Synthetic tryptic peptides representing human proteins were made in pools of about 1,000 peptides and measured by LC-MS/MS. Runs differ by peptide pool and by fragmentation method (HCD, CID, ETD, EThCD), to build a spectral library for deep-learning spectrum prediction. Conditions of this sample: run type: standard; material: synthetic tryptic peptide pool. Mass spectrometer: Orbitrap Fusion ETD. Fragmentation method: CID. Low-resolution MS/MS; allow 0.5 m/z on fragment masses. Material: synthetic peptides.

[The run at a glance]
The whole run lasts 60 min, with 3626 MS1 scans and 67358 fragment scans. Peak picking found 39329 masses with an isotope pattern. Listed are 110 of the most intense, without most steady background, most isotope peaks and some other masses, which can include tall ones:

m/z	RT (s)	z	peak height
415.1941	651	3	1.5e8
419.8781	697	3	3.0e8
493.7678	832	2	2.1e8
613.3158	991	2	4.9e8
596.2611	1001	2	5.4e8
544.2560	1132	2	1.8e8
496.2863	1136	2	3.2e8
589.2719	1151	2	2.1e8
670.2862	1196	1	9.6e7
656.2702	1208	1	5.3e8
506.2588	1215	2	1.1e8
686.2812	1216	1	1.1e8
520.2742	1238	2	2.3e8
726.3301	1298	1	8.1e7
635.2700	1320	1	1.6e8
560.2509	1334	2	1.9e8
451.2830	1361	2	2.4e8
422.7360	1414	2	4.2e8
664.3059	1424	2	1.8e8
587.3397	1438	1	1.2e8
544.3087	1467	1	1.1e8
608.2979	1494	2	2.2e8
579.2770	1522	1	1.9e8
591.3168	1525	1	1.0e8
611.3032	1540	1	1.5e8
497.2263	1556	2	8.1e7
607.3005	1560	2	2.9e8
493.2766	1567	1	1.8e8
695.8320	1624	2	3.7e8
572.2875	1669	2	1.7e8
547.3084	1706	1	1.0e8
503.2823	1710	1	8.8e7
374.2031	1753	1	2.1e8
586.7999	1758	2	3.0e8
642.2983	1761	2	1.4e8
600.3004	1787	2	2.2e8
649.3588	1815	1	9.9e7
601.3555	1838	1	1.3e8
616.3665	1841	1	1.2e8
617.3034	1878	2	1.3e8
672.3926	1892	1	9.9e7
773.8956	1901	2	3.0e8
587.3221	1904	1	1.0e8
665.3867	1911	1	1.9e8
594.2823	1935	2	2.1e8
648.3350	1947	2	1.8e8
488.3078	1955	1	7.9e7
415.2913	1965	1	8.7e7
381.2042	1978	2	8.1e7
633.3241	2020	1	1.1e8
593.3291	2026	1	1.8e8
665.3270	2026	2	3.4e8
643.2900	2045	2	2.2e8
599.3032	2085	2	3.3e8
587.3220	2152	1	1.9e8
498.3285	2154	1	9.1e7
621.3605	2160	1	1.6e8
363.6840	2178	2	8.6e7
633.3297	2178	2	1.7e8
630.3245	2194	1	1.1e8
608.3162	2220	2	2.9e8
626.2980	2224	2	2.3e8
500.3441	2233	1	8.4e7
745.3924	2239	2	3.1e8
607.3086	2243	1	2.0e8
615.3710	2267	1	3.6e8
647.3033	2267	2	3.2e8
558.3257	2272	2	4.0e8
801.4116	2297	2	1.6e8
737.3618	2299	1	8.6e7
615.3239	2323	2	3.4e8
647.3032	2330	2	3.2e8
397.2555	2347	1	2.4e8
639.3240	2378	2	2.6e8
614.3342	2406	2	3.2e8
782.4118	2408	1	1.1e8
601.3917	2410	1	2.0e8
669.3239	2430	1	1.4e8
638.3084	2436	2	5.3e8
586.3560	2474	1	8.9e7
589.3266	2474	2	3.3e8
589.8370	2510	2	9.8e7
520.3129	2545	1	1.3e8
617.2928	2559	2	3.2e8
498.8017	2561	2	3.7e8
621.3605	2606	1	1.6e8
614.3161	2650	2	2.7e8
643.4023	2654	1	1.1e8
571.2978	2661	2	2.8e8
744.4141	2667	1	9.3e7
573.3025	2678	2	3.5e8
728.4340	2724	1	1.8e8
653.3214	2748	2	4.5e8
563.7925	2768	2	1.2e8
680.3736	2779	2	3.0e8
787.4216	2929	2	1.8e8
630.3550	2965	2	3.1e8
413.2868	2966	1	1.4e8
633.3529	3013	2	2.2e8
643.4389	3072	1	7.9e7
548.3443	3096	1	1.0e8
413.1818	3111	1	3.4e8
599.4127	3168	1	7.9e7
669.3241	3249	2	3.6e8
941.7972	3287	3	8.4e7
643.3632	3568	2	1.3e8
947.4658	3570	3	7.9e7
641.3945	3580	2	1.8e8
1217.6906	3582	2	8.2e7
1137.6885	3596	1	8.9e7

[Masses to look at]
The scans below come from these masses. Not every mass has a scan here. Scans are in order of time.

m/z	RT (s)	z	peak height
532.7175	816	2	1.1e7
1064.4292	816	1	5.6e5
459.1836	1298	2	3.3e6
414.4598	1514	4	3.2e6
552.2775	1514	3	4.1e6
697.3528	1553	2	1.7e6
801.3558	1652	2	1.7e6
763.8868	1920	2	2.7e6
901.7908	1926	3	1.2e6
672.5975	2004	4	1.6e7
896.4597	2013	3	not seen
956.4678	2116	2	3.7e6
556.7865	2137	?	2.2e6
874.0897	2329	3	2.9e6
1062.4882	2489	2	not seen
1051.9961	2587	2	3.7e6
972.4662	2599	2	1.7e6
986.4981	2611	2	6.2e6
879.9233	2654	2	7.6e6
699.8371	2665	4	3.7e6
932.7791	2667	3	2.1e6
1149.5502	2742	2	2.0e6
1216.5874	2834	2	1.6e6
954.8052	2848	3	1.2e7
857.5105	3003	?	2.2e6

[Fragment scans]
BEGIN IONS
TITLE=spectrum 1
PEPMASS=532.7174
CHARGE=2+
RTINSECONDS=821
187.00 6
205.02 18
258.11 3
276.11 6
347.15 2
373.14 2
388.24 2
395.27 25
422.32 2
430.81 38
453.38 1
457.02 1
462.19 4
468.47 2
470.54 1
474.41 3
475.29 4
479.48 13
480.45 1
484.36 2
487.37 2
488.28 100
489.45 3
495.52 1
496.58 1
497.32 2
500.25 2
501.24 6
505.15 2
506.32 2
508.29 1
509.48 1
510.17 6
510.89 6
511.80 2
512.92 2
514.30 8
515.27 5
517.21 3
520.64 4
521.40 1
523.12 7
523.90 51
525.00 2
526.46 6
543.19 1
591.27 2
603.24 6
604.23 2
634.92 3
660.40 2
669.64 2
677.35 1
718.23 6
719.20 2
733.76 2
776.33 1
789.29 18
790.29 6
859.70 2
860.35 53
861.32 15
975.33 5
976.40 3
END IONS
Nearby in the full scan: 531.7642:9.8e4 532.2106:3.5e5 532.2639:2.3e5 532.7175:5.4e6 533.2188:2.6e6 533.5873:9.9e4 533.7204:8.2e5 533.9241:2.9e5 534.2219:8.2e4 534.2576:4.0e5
Call: HSYSQDAADA
Chance of being right: 99%
Alternatives: -
Peak identities: y2-H2O 187.00, y2 205.02, y3-H2O 258.11, y3 276.11, b7 2+ 395.27, b8 2+ 430.81, y5 462.19, b4 475.29, b9 2+ 488.28, p-H2O 2+ 523.90, b5 603.24, b5 isotope 604.23, b6 718.23, b6 isotope 719.20, b7 789.29, b7 isotope 790.29, b8 860.35, b8 isotope 861.32, b9 975.33, b9 isotope 976.40

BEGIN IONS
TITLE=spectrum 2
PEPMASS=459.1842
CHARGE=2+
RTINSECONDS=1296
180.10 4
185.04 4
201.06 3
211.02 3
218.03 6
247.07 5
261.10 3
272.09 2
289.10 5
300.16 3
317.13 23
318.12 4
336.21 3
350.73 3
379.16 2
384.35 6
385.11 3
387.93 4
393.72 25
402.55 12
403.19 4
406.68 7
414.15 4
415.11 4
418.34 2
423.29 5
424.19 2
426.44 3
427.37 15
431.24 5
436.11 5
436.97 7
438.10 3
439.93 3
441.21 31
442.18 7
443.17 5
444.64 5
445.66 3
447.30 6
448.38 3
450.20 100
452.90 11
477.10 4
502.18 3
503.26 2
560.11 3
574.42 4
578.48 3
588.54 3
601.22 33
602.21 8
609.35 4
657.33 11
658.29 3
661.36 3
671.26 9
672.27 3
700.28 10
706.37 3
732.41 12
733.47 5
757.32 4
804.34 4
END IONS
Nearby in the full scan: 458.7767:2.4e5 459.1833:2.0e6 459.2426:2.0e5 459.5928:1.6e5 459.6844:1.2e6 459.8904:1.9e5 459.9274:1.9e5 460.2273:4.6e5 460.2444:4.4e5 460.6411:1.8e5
Call: C[Carbamidomethyl]GVC[Carbamidomethyl]GHDL
Chance of being right: 99%
Alternatives: -
Peak identities: b2 218.03, y2 247.07, a3 289.10, b3 317.13, b7 2+ 393.72, y4-H2O 423.29, y4 441.21, y4 isotope 442.18, p-H2O 2+ 450.20, b4 477.10, y5 601.22, y5 isotope 602.21, b6 671.26, b6 isotope 672.27, y6 700.28, y7 757.32

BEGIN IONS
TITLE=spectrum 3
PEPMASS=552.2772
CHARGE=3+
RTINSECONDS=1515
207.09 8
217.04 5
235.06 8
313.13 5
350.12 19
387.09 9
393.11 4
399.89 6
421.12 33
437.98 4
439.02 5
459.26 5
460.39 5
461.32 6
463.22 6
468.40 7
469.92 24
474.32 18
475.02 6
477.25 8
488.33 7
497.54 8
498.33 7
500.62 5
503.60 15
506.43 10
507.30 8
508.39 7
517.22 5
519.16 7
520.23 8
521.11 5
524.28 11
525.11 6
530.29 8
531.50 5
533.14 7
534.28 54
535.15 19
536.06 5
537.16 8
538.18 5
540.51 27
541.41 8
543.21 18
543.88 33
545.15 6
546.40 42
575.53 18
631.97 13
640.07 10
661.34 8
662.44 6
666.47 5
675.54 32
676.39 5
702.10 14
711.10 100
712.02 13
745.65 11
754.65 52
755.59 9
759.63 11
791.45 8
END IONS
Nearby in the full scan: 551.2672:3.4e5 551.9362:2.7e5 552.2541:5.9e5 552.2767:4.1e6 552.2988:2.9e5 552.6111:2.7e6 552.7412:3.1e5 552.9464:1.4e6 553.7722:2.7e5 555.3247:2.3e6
Call: FSASLHVDHSELQGK
Chance of being right: 99%
Alternatives: -
Peak identities: a2 207.09, b2 235.06, b4 393.11, y7 2+ 399.89, y13 3+ 474.32, y14 3+ or b14 3+ 503.60, p-H2O 3+ 546.40, y10 2+ 575.53, y11 2+ 631.97, y6 661.34, y12 2+ 675.54, y13 2+ 711.10, y14 2+ 754.65

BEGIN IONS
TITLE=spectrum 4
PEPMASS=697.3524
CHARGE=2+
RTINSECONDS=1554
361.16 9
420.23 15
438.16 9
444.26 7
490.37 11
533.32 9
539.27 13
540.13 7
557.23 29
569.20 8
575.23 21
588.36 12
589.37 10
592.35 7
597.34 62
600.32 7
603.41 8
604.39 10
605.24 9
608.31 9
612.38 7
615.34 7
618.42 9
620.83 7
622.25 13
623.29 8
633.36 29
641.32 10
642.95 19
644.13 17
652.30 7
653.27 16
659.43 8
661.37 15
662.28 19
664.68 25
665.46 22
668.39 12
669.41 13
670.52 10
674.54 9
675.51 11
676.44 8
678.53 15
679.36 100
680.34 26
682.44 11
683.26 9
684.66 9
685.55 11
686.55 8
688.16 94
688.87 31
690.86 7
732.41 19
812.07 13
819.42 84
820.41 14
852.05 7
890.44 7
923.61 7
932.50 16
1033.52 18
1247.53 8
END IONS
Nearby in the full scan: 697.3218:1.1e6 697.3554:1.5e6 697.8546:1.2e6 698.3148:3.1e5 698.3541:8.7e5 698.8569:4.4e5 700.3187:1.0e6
Call: SLC[Carbamidomethyl]TISNQETIK
Chance of being right: 99%
Alternatives: -
Peak identities: b3 or y3 361.16, b4-H2O 444.26, y4 490.37, b5-H2O 557.23, b5 575.23, y10 2+ 597.34, y5-H2O 600.32, y5 618.42, b6 662.28, p-H2O 2+ 688.16, y6 732.41, y7 819.42, y7 isotope 820.41, y8 932.50, y9 1033.52, b11 1247.53

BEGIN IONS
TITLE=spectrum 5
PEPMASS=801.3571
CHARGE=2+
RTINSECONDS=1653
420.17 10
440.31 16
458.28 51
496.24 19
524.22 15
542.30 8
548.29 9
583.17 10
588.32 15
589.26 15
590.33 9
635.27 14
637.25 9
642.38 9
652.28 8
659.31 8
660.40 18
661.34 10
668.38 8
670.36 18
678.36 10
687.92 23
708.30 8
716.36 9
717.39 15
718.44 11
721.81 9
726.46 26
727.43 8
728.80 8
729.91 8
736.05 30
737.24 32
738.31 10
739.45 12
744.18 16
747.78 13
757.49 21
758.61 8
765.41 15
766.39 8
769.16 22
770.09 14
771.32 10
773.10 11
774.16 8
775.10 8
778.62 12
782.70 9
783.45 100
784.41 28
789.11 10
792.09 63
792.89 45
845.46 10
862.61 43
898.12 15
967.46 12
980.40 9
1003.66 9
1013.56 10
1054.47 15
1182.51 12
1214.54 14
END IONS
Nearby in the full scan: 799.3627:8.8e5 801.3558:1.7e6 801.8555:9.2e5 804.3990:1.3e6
Call: C[Carbamidomethyl]NIC[Carbamidomethyl]GKSFSQSSNL
Chance of being right: 99%
Alternatives: -
Peak identities: y4 420.17, y5 or b4 548.29, b5-NH3 588.32, y6 635.27, b6-NH3 716.36, b13 2+ 736.05, p-H2O 2+ 792.09, b8 967.46, y10 or b9 1054.47, b10 1182.51, y11 1214.54

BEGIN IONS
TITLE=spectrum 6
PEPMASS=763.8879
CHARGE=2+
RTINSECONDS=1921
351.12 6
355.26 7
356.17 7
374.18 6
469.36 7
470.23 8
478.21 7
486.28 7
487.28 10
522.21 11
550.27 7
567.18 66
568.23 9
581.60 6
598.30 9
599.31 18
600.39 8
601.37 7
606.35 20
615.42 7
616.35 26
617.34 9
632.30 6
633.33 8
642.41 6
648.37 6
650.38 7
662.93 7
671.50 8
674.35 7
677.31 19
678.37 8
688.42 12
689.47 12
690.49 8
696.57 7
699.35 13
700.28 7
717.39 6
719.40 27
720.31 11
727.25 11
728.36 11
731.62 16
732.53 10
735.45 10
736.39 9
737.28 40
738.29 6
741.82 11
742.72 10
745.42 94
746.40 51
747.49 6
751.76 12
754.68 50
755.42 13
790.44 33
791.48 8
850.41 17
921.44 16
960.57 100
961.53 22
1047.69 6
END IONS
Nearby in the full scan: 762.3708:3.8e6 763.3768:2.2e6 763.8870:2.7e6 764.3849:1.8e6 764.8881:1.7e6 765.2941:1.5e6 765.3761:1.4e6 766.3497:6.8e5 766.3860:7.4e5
Call: HIQQVALGISENM[Oxidation]A
Chance of being right: 99%
Alternatives: -
Peak identities: y5-NH3 550.27, y5 567.18, y5 isotope 568.23, b5 606.35, b6 677.31, b6 isotope 678.37, y7 737.28, y7 isotope 738.29, p-H2O 2+ 754.68, b7 790.44, b7 isotope 791.48, y8 850.41, y9 921.44, b9 960.57, b9 isotope 961.53, b10 1047.69

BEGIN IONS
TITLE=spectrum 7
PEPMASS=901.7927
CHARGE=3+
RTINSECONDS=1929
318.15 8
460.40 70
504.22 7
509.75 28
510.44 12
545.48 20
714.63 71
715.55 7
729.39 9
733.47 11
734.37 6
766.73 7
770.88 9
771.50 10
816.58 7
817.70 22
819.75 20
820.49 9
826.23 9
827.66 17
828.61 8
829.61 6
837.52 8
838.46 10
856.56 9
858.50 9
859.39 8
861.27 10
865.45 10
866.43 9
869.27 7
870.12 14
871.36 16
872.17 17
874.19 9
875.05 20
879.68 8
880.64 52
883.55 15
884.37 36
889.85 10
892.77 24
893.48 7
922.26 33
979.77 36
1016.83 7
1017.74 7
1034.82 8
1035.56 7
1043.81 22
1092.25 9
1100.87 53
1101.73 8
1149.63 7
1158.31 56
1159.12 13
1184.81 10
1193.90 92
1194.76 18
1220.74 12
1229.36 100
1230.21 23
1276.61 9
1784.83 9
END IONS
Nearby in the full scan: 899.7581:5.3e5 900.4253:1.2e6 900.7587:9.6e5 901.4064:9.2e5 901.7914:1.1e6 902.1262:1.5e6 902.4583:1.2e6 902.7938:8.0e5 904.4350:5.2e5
Call: M[Oxidation]VAADNQDTSNLPQLAVPAPRVSHR
Chance of being right: 99%
Alternatives: -
Peak identities: b3 318.15, y8 2+ 460.40, b5 504.22, y9 2+ 509.75, y10 2+ 545.48, y13 2+ 714.63, b7-NH3 729.39, y6-H2O 733.47, y14 2+ 770.88, b8 861.27, y16 2+ 871.36, b17 2+ 892.77, y17 2+ 922.26, y18 2+ 979.77, y19 2+ 1043.81, y20 2+ 1100.87, y21 2+ 1158.31, y22-H2O 2+ or y11-H2O 1184.81, y22 2+ 1193.90, y23 2+ 1229.36, b12 1276.61, b17 1784.83

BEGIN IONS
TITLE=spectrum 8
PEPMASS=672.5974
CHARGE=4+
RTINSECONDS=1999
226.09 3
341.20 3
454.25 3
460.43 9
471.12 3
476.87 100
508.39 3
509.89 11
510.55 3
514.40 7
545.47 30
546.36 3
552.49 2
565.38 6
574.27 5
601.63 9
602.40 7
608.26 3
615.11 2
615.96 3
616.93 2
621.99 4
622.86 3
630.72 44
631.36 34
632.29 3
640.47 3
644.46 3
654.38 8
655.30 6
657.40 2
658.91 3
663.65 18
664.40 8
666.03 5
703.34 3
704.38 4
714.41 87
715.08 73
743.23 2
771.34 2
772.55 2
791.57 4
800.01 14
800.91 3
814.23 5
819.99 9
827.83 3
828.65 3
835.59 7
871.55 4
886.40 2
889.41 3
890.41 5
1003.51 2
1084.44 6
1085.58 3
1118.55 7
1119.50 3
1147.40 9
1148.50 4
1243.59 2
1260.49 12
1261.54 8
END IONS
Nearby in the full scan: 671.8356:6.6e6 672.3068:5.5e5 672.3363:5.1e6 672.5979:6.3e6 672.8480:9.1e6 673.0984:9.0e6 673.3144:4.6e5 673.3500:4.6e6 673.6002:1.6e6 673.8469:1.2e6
Against scan 7, this peptide measures about 16.00 Da lighter. Recurring here: scan 7's y8 2+, y9 2+, y10 2+, y13 2+ and y16 2+. Moved by the same mass: scan 7's b12 to 1260.49.
Call: MVAADNQDTSNLPQLAVPAPRVSHR
Chance of being right: 99%
Alternatives: -
Peak identities: y8 2+ 460.43, y13 3+ 476.87, y9 2+ 509.89, y10 2+ 545.47, y11 2+ 601.63, b12 2+ 630.72, y5 654.38, y12 2+ 666.03, y13 2+ 714.41, b15 2+ 800.01, y23 3+ 819.99, b16 2+ 835.59, y16 2+ 871.55, b11 1147.40, b11 isotope 1148.50, b12 1260.49, b12 isotope 1261.54

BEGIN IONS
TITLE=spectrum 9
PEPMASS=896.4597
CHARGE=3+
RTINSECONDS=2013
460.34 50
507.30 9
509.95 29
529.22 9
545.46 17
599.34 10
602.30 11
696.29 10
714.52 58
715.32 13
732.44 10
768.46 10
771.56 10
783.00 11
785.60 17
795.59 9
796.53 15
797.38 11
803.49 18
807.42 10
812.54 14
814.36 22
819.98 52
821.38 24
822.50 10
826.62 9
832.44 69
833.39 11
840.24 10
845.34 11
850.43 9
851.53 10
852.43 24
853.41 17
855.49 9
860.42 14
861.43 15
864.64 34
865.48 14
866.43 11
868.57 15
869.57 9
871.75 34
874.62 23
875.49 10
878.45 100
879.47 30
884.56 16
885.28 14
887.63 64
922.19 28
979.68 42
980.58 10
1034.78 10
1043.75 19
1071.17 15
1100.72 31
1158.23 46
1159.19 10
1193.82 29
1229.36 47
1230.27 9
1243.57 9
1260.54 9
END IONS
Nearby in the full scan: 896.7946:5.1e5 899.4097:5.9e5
The same neutral mass as scan 8, at another charge and at about the same time. The peaks in common include that scan's b12, y8 2+, y9 2+, y10 2+, y13 2+, y16 2+ and y23 3+.
Call: MVAADNQDTSNLPQLAVPAPRVSHR
Chance of being right: 99%
Alternatives: -
Peak identities: y8 2+ 460.34, y9 2+ 509.95, y10 2+ 545.46, b6 602.30, y13 2+ 714.52, y23 3+ 819.98, b8 845.34, y16 2+ 871.75, b17 2+ 885.28, y17 2+ 922.19, y18 2+ 979.68, y19 2+ 1043.75, y20 2+ 1100.72, y21 2+ 1158.23, y22 2+ 1193.82, y23 2+ 1229.36, b12 1260.54

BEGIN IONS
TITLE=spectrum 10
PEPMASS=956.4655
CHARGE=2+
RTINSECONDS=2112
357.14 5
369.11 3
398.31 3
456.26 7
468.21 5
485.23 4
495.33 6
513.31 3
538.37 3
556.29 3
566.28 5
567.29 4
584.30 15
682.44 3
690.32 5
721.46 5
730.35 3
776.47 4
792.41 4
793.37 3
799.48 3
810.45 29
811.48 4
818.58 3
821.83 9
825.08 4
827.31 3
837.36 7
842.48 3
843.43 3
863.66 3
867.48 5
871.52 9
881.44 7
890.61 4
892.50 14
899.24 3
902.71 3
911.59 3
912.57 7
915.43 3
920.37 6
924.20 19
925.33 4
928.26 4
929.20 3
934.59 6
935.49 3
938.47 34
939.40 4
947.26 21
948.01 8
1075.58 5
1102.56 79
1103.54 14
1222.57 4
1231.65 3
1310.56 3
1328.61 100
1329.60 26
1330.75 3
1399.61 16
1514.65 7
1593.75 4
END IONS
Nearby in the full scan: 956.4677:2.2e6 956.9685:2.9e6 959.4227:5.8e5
Call: VAVQDAPEPPAFTQAAYH
Chance of being right: 99%
Alternatives: -
Peak identities: b4 398.31, a5 485.23, b5-H2O 495.33, b5 513.31, a6 556.29, b6-H2O 566.28, b6 584.30, y6 690.32, b8-H2O 792.41, b8 810.45, b8 isotope 811.48, y15 2+ 821.83, y7 837.36, y16 2+ 871.52, p-H2O 2+ 947.26, b11 1075.58, y10 1102.56, y10 isotope 1103.54, b12 1222.57, y11 1231.65, y12-H2O 1310.56, y12 1328.61, y12 isotope 1329.60, y13 1399.61, y14 1514.65, b16 1593.75

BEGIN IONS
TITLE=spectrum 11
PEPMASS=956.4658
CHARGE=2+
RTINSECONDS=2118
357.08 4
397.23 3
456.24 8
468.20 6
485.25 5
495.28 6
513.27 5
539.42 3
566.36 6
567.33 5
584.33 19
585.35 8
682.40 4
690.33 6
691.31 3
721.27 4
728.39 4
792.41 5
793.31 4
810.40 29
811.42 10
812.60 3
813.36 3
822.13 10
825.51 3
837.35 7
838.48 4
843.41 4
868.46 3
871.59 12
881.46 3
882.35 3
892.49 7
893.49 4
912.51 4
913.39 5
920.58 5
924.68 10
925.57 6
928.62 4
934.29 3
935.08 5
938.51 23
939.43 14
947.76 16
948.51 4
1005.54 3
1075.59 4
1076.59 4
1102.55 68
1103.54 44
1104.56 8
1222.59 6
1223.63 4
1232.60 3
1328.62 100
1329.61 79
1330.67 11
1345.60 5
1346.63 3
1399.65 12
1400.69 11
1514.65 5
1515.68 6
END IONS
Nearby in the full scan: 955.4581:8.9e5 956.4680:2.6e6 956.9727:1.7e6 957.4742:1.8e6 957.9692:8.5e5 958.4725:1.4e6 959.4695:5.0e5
Same precursor as scan 10 and at about the same time. Shared peaks include that scan's y6, y7, y10, y12, y13, y14, y15 2+ and y16 2+.
Call: VAVQDAPEPPAFTQAAYH
Chance of being right: 99%
Alternatives: -
Peak identities: a5 485.25, b5-H2O 495.28, b5 513.27, b6-H2O 566.36, b6 584.33, b6 isotope 585.35, y6 690.33, y6 isotope 691.31, b8-H2O 792.41, b8 810.40, b8 isotope 811.42, y15 2+ 822.13, y7 837.35, y7 isotope 838.48, y16 2+ 871.59, p-H2O 2+ 947.76, y9 1005.54, b11 1075.59, y10 1102.55, y10 isotope 1103.54, b12 1222.59, b12 isotope 1223.63, y12 1328.62, y12 isotope 1329.61, y13 1399.65, y13 isotope 1400.69, y14 1514.65, y14 isotope 1515.68

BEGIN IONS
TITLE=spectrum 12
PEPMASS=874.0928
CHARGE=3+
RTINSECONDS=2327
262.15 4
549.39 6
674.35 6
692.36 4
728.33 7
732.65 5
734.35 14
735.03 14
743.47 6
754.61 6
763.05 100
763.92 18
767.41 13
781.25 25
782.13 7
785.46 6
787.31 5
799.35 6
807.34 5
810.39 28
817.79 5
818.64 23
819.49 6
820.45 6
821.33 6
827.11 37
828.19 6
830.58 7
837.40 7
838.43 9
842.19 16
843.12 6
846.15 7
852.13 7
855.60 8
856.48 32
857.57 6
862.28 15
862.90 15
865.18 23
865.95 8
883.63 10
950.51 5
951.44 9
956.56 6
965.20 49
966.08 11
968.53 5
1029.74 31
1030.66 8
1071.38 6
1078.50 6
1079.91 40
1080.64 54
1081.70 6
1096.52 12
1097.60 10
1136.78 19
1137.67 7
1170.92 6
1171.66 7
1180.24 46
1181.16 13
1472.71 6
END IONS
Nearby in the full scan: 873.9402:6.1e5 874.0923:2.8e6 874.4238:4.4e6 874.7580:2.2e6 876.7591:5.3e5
Call: FNSLTEYIQGPC[Carbamidomethyl]IGNQQSLAHSR
Chance of being right: 99%
Alternatives: -
Peak identities: b6-H2O 674.35, b6 692.36, y13 2+ 734.35, y14 2+ 763.05, y7-NH3 or y21-H2O 3+ 781.25, y15 2+ 827.11, b7-H2O 837.40, b7-NH3 838.43, b7 855.60, y16 2+ 883.63, b8-H2O 950.51, b8-NH3 951.44, y17 2+ 965.20, b8 968.53, y18 2+ 1029.74, b9-H2O 1078.50, y19 2+ 1079.91, b9 1096.52, y20 2+ 1136.78, y21 2+ or b21 2+ 1180.24

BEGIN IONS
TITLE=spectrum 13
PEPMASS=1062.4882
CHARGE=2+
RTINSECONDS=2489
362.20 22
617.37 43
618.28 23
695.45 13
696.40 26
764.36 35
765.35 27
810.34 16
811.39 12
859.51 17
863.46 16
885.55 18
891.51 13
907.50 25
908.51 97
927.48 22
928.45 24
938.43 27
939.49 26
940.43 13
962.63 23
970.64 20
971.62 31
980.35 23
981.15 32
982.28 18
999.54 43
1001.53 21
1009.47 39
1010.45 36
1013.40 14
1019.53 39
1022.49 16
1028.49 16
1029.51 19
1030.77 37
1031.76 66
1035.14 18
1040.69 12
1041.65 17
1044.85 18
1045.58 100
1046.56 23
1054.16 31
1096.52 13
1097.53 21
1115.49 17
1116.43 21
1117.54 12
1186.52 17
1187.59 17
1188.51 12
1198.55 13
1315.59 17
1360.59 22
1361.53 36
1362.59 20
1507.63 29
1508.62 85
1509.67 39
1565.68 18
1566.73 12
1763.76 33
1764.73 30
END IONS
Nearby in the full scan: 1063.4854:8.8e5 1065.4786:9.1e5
Call: HESLDDLQASTYFGPTPVM[Oxidation]
Chance of being right: 99%
Alternatives: -
Peak identities: y3 362.20, y6 617.37, y6 isotope 618.28, y7 764.36, b7 810.34, y8 927.48, b8 938.43, b9 1009.47, y9 1028.49, b10 1096.52, y10-H2O 1097.53, y10 1115.49, y11 1186.52, b12 1360.59, b13 1507.63

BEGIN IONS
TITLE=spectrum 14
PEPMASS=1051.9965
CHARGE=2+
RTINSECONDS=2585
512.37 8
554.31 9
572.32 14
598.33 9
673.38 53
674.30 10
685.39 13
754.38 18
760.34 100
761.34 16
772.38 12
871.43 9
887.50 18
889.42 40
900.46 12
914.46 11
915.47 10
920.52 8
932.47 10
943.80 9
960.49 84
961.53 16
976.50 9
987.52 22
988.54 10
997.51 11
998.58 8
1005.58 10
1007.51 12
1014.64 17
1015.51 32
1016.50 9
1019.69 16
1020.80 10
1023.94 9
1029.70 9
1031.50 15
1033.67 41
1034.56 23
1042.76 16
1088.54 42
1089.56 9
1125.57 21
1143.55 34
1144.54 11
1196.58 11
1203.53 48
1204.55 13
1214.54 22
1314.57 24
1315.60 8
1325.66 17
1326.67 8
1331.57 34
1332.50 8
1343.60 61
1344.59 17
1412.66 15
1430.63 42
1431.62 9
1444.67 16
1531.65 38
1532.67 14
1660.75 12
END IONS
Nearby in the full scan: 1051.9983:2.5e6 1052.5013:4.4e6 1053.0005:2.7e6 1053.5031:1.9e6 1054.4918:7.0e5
Call: SEILESLQDGAAESPYSHLG
Chance of being right: 99%
Alternatives: -
Peak identities: b5-H2O 554.31, b5 572.32, y6 673.38, y6 isotope 674.30, b7-H2O 754.38, y7 760.34, y7 isotope 761.34, b7 772.38, y8-H2O 871.43, y17 2+ 887.50, y8 889.42, b8 900.46, y9 960.49, y9 isotope 961.53, a9 987.52, b9-H2O 997.51, b19 2+ 1014.64, b9 1015.51, b9 isotope 1016.50, y10 1031.50, y11 1088.54, y11 isotope 1089.56, b11-H2O 1125.57, b11 1143.55, b11 isotope 1144.54, b12-H2O 1196.58, y12 1203.53, y12 isotope 1204.55, b12 1214.54, y13-NH3 1314.57, y13-NH3 isotope 1315.60, b13-H2O 1325.66, b13-H2O isotope 1326.67, y13 1331.57, y13 isotope 1332.50, b13 1343.60, b13 isotope 1344.59, b14-H2O 1412.66, b14 1430.63, b14 isotope 1431.62, y14 1444.67, y15 1531.65, y15 isotope 1532.67, y16 1660.75

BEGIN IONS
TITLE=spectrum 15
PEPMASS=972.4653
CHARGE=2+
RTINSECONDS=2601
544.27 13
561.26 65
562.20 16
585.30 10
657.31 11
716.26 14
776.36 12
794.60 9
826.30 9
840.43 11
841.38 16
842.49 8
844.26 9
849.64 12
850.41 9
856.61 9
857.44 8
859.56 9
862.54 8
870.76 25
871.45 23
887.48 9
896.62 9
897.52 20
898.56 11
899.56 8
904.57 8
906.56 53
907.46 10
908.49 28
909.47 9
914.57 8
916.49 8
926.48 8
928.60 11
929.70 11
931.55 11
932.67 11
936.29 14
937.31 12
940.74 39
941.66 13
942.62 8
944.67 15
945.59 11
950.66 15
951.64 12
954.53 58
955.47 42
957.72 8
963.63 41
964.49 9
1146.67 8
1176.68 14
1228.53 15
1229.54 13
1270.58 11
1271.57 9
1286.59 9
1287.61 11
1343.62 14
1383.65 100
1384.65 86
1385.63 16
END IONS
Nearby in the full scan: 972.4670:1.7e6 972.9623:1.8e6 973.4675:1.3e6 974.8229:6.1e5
Call: MDIQLDPARDDLPLM[Oxidation]AN
Chance of being right: 99%
Alternatives: -
Peak identities: y5-NH3 544.27, y5 561.26, y5 isotope 562.20, y6-NH3 657.31, b6 716.26, y15 2+ 849.64, b16 2+ 906.56, p-H2O 2+ 963.63, y11 1228.53, y11 isotope 1229.54, b11 1270.58, b11 isotope 1271.57, y12 1343.62, b12 1383.65, b12 isotope 1384.65

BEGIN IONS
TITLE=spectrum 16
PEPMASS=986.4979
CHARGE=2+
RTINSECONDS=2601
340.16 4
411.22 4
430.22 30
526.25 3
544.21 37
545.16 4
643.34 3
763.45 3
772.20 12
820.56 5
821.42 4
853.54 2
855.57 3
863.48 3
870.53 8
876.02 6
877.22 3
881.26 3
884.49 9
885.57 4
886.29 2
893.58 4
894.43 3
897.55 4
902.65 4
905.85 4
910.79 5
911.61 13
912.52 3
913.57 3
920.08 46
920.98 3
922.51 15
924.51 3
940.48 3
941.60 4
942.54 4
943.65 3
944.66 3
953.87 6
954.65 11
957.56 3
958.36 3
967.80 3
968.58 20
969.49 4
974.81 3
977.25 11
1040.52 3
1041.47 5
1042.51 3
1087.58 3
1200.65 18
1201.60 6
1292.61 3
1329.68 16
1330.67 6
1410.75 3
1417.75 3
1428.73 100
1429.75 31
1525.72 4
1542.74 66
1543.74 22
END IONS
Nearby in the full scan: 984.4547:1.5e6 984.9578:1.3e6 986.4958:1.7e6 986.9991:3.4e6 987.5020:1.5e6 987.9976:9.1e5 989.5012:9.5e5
Call: VTLIQM[Oxidation]THFLEVNPQAD
Chance of being right: 99%
Alternatives: -
Peak identities: y4 430.22, y5-H2O 526.25, y5 544.21, y5 isotope 545.16, y6 643.34, y7 772.20, b15 2+ 884.49, b16 2+ 920.08, b8-H2O 922.51, b8 940.48, p-H2O 2+ 977.25, b9 1087.58, b10 1200.65, b10 isotope 1201.60, b11 1329.68, b11 isotope 1330.67, b12-H2O 1410.75, y12 1417.75, b12 1428.73, b12 isotope 1429.75, b13-NH3 1525.72, b13 1542.74, b13 isotope 1543.74

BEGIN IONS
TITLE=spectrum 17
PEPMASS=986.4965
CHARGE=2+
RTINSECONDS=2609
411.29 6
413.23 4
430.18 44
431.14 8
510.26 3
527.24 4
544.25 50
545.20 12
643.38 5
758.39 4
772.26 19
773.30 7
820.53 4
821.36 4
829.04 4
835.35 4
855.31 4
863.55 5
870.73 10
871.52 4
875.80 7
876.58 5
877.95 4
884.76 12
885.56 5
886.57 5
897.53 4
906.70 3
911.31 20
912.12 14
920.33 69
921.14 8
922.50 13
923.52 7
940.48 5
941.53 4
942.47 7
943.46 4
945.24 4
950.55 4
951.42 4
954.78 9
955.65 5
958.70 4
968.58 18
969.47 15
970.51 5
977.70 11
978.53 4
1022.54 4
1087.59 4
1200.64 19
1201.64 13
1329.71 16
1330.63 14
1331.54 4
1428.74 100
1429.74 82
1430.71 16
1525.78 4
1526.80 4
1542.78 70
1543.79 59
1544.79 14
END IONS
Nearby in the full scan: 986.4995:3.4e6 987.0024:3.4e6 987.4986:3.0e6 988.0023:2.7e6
Same precursor as scan 16 and at about the same time. The peaks in common include that scan's b11, b12, b13, b16 2+, y4, y5, y6 and y7.
Call: VTLIQM[Oxidation]THFLEVNPQAD
Chance of being right: 99%
Alternatives: -
Peak identities: y4-NH3 413.23, y4 430.18, y4 isotope 431.14, y5-NH3 527.24, y5 544.25, y5 isotope 545.20, y6 643.38, y7 772.26, y7 isotope 773.30, y15 2+ 886.57, b16 2+ 920.33, b8-H2O 922.50, b8 940.48, p-H2O 2+ 977.70, b9 1087.59, b10 1200.64, b10 isotope 1201.64, b11 1329.71, b11 isotope 1330.63, b12 1428.74, b12 isotope 1429.74, b13-NH3 1525.78, b13-NH3 isotope 1526.80, b13 1542.78, b13 isotope 1543.79

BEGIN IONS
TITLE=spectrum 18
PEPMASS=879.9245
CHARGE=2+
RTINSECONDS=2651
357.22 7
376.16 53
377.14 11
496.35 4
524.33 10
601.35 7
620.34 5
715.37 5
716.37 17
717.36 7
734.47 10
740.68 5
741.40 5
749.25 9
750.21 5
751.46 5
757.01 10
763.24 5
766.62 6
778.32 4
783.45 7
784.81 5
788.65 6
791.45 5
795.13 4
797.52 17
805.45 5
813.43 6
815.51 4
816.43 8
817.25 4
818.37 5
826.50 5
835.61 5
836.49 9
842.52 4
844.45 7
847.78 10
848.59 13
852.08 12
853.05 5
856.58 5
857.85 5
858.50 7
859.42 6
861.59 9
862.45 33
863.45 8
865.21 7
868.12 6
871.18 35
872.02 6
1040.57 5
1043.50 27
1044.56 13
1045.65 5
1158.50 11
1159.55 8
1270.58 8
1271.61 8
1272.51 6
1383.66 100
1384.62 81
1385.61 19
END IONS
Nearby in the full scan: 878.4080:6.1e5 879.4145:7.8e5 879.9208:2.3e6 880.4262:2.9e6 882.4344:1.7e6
Compared with scan 15, the neutral mass is about 185.08 Da lighter. Shared peaks include scan 15's b6, b11 and b12. Shifted by that mass, divided by the ion's charge: that scan's y5 to 376.16 (y3 here), y11 to 1043.50 (y9 here), y12 to 1158.50 (y10 here), y15 2+ to 757.01 (y13 2+ here).
Call: MDIQLDPARDDLPLM[Oxidation]
Chance of being right: 99%
Alternatives: -
Peak identities: y3 376.16, y3 isotope 377.14, b5 601.35, b6 716.37, b6 isotope 717.36, y13 2+ 757.01, b14 2+ 797.52, b7 813.43, p-H2O 2+ 871.18, b9 1040.57, y9 1043.50, y9 isotope 1044.56, y10 1158.50, y10 isotope 1159.55, b11 1270.58, y11 1271.61, y11 isotope 1272.51, b12 1383.66, b12 isotope 1384.62

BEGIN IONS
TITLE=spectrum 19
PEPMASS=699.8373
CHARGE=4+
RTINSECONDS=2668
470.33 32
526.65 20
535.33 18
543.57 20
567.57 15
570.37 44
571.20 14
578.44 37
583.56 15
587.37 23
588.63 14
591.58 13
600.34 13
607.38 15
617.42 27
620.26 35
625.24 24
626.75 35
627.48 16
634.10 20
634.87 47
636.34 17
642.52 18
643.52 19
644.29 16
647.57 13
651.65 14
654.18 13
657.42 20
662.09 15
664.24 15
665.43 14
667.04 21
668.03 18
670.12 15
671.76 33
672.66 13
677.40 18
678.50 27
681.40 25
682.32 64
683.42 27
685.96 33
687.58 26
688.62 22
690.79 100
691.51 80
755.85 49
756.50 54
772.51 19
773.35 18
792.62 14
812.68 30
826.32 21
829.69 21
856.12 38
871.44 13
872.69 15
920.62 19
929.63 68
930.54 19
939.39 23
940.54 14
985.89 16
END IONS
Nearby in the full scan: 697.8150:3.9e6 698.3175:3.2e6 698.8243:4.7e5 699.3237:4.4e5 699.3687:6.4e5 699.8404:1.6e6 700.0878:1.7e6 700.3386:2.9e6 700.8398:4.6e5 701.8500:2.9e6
Call: AEHNDC[Carbamidomethyl]VIFSLEELSLHQQEIER
Chance of being right: 99%
Alternatives: -
Peak identities: b8 2+ or y7 2+ 470.33, y9 2+ 570.37, b10 2+ 587.37, y15 3+ 620.26, y11 2+ 691.51, y12 2+ 755.85, y13 2+ 812.68, b7 826.32, b14 2+ 829.69, y14 2+ 856.12, y15 2+ or b16 2+ 929.63, y7 or b8 939.39

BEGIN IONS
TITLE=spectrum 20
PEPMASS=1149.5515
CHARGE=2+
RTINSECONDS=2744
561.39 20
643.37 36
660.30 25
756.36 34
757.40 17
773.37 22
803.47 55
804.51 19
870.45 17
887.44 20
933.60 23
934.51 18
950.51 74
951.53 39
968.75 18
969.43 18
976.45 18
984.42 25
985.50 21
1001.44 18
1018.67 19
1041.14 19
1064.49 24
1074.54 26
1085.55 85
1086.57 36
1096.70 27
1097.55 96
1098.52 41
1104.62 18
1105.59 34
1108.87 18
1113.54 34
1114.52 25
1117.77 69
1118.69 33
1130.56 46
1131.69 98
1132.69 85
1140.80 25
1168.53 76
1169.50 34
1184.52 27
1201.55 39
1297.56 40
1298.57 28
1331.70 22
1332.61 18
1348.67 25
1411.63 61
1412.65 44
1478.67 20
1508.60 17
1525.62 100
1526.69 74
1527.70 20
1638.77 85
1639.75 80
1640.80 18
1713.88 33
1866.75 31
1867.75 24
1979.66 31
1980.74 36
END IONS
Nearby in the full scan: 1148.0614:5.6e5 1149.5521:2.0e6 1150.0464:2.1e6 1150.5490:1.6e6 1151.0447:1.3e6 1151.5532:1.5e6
Call: MMVANILNNEAFM[Oxidation]NQEITKA
Chance of being right: 99%
Alternatives: -
Peak identities: y5 561.39, b6-NH3 643.37, b6 660.30, b7-NH3 756.36, b7-NH3 isotope 757.40, b7 773.37, y7 803.47, y7 isotope 804.51, b8-NH3 870.45, b8 887.44, y16 2+ 933.60, y8 950.51, y8 isotope 951.53, y17 2+ 969.43, b9-NH3 984.42, b9 1001.44, y18 2+ 1018.67, y9 1097.55, y9 isotope 1098.52, b10 1130.56, p-H2O 2+ 1140.80, y10 1168.53, y10 isotope 1169.50, b11-NH3 1184.52, b11 1201.55, y11 1297.56, y11 isotope 1298.57, b12 1348.67, y12 1411.63, y12 isotope 1412.65, b13-NH3 1478.67, y13-NH3 1508.60, y13 1525.62, y13 isotope 1526.69, y14 1638.77, y14 isotope 1639.75, b16 1866.75, b16 isotope 1867.75

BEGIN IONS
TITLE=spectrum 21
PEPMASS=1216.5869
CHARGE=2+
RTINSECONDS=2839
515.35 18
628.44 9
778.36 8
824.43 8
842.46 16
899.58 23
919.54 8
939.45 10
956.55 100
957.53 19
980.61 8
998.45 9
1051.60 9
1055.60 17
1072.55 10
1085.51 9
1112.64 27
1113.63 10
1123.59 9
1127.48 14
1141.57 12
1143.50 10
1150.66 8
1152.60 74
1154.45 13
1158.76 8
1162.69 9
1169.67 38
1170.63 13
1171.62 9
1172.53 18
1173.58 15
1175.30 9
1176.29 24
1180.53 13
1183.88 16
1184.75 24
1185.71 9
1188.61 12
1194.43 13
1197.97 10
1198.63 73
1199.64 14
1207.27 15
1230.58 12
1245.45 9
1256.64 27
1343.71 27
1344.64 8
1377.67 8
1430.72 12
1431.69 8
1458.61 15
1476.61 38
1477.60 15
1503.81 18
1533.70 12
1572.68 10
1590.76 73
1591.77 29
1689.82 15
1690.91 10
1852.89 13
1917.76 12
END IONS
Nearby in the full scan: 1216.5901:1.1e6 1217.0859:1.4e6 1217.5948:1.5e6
Call: SYLEYVSC[Carbamidomethyl]SSSGGVGGDVLSLAPK
Chance of being right: 98%
Alternatives: -
Peak identities: y5 515.35, y6 628.44, b7-H2O 824.43, y8 or b7 842.46, y9 899.58, y10-NH3 939.45, y10 956.55, y10 isotope 957.53, y11 1055.60, y12 1112.64, y12 isotope 1113.63, y13-NH3 1152.60, y13 1169.67, y13 isotope 1170.63, b11-H2O 1245.45, y14 1256.64, y15 1343.71, y15 isotope 1344.64, b13 1377.67, y16 1430.72, y16 isotope 1431.69, b14-H2O 1458.61, b14 1476.61, b14 isotope 1477.60, b15 1533.70, b16-H2O 1572.68, y17 1590.76, y17 isotope 1591.77, b19 1917.76

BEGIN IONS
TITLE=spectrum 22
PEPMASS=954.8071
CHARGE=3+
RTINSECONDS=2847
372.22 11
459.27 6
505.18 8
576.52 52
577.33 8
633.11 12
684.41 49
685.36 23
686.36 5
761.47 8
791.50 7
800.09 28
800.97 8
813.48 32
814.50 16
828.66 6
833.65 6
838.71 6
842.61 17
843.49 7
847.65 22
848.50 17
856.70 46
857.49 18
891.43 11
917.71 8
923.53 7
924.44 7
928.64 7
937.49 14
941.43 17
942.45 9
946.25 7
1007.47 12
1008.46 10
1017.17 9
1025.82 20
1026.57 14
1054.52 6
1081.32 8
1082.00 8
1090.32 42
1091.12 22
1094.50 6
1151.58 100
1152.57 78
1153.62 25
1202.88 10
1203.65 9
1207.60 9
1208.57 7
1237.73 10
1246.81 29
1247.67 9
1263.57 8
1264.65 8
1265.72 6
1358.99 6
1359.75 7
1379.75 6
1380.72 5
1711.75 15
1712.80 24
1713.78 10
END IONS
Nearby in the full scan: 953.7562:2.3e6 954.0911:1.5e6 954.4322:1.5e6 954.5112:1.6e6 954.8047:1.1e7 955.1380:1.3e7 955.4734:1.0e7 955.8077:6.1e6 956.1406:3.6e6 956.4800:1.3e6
Call: ADTKGFC[Carbamidomethyl]NISLFEDLPLQEPQSPQK
Chance of being right: 99%
Alternatives: -
Peak identities: y3 372.22, y4 459.27, y10 2+ 576.52, y11 2+ 633.11, y6 684.41, y6 isotope 685.36, b14 2+ 800.09, y7 813.48, y7 isotope 814.50, y14 2+ 828.66, b15-H2O 2+ 847.65, b15 2+ 856.70, y8-H2O 923.53, y8-NH3 924.44, y16 2+ 928.64, y8 941.43, y8 isotope 942.45, b9 1007.47, b18 2+ 1025.82, y9 1054.52, b19 2+ 1090.32, b10 1094.50, y10 1151.58, y10 isotope 1152.57, b21 2+ 1202.88, b11 1207.60, b11 isotope 1208.57, y11 1264.65, y11 isotope 1265.72, b24 2+ 1358.99, y12 1379.75, y12 isotope 1380.72, b15 1711.75

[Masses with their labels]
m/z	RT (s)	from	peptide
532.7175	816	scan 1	HSYSQDAADA
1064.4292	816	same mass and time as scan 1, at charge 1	HSYSQDAADA
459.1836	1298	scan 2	C[Carbamidomethyl]GVC[Carbamidomethyl]GHDL
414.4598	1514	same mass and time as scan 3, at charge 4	FSASLHVDHSELQGK
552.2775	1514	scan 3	FSASLHVDHSELQGK
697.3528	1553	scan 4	SLC[Carbamidomethyl]TISNQETIK
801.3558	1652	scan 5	C[Carbamidomethyl]NIC[Carbamidomethyl]GKSFSQSSNL
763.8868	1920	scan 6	HIQQVALGISENM[Oxidation]A
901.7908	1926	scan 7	M[Oxidation]VAADNQDTSNLPQLAVPAPRVSHR
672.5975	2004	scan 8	MVAADNQDTSNLPQLAVPAPRVSHR
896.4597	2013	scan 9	MVAADNQDTSNLPQLAVPAPRVSHR
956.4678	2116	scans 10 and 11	VAVQDAPEPPAFTQAAYH
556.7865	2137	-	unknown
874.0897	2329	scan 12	FNSLTEYIQGPC[Carbamidomethyl]IGNQQSLAHSR
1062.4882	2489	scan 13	HESLDDLQASTYFGPTPVM[Oxidation]
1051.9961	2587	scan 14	SEILESLQDGAAESPYSHLG
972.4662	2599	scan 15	MDIQLDPARDDLPLM[Oxidation]AN
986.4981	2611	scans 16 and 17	VTLIQM[Oxidation]THFLEVNPQAD
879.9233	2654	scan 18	MDIQLDPARDDLPLM[Oxidation]
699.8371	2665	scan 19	AEHNDC[Carbamidomethyl]VIFSLEELSLHQQEIER
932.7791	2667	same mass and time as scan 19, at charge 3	AEHNDC[Carbamidomethyl]VIFSLEELSLHQQEIER
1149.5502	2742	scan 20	MMVANILNNEAFM[Oxidation]NQEITKA
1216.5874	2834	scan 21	SYLEYVSC[Carbamidomethyl]SSSGGVGGDVLSLAPK
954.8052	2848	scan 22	ADTKGFC[Carbamidomethyl]NISLFEDLPLQEPQSPQK
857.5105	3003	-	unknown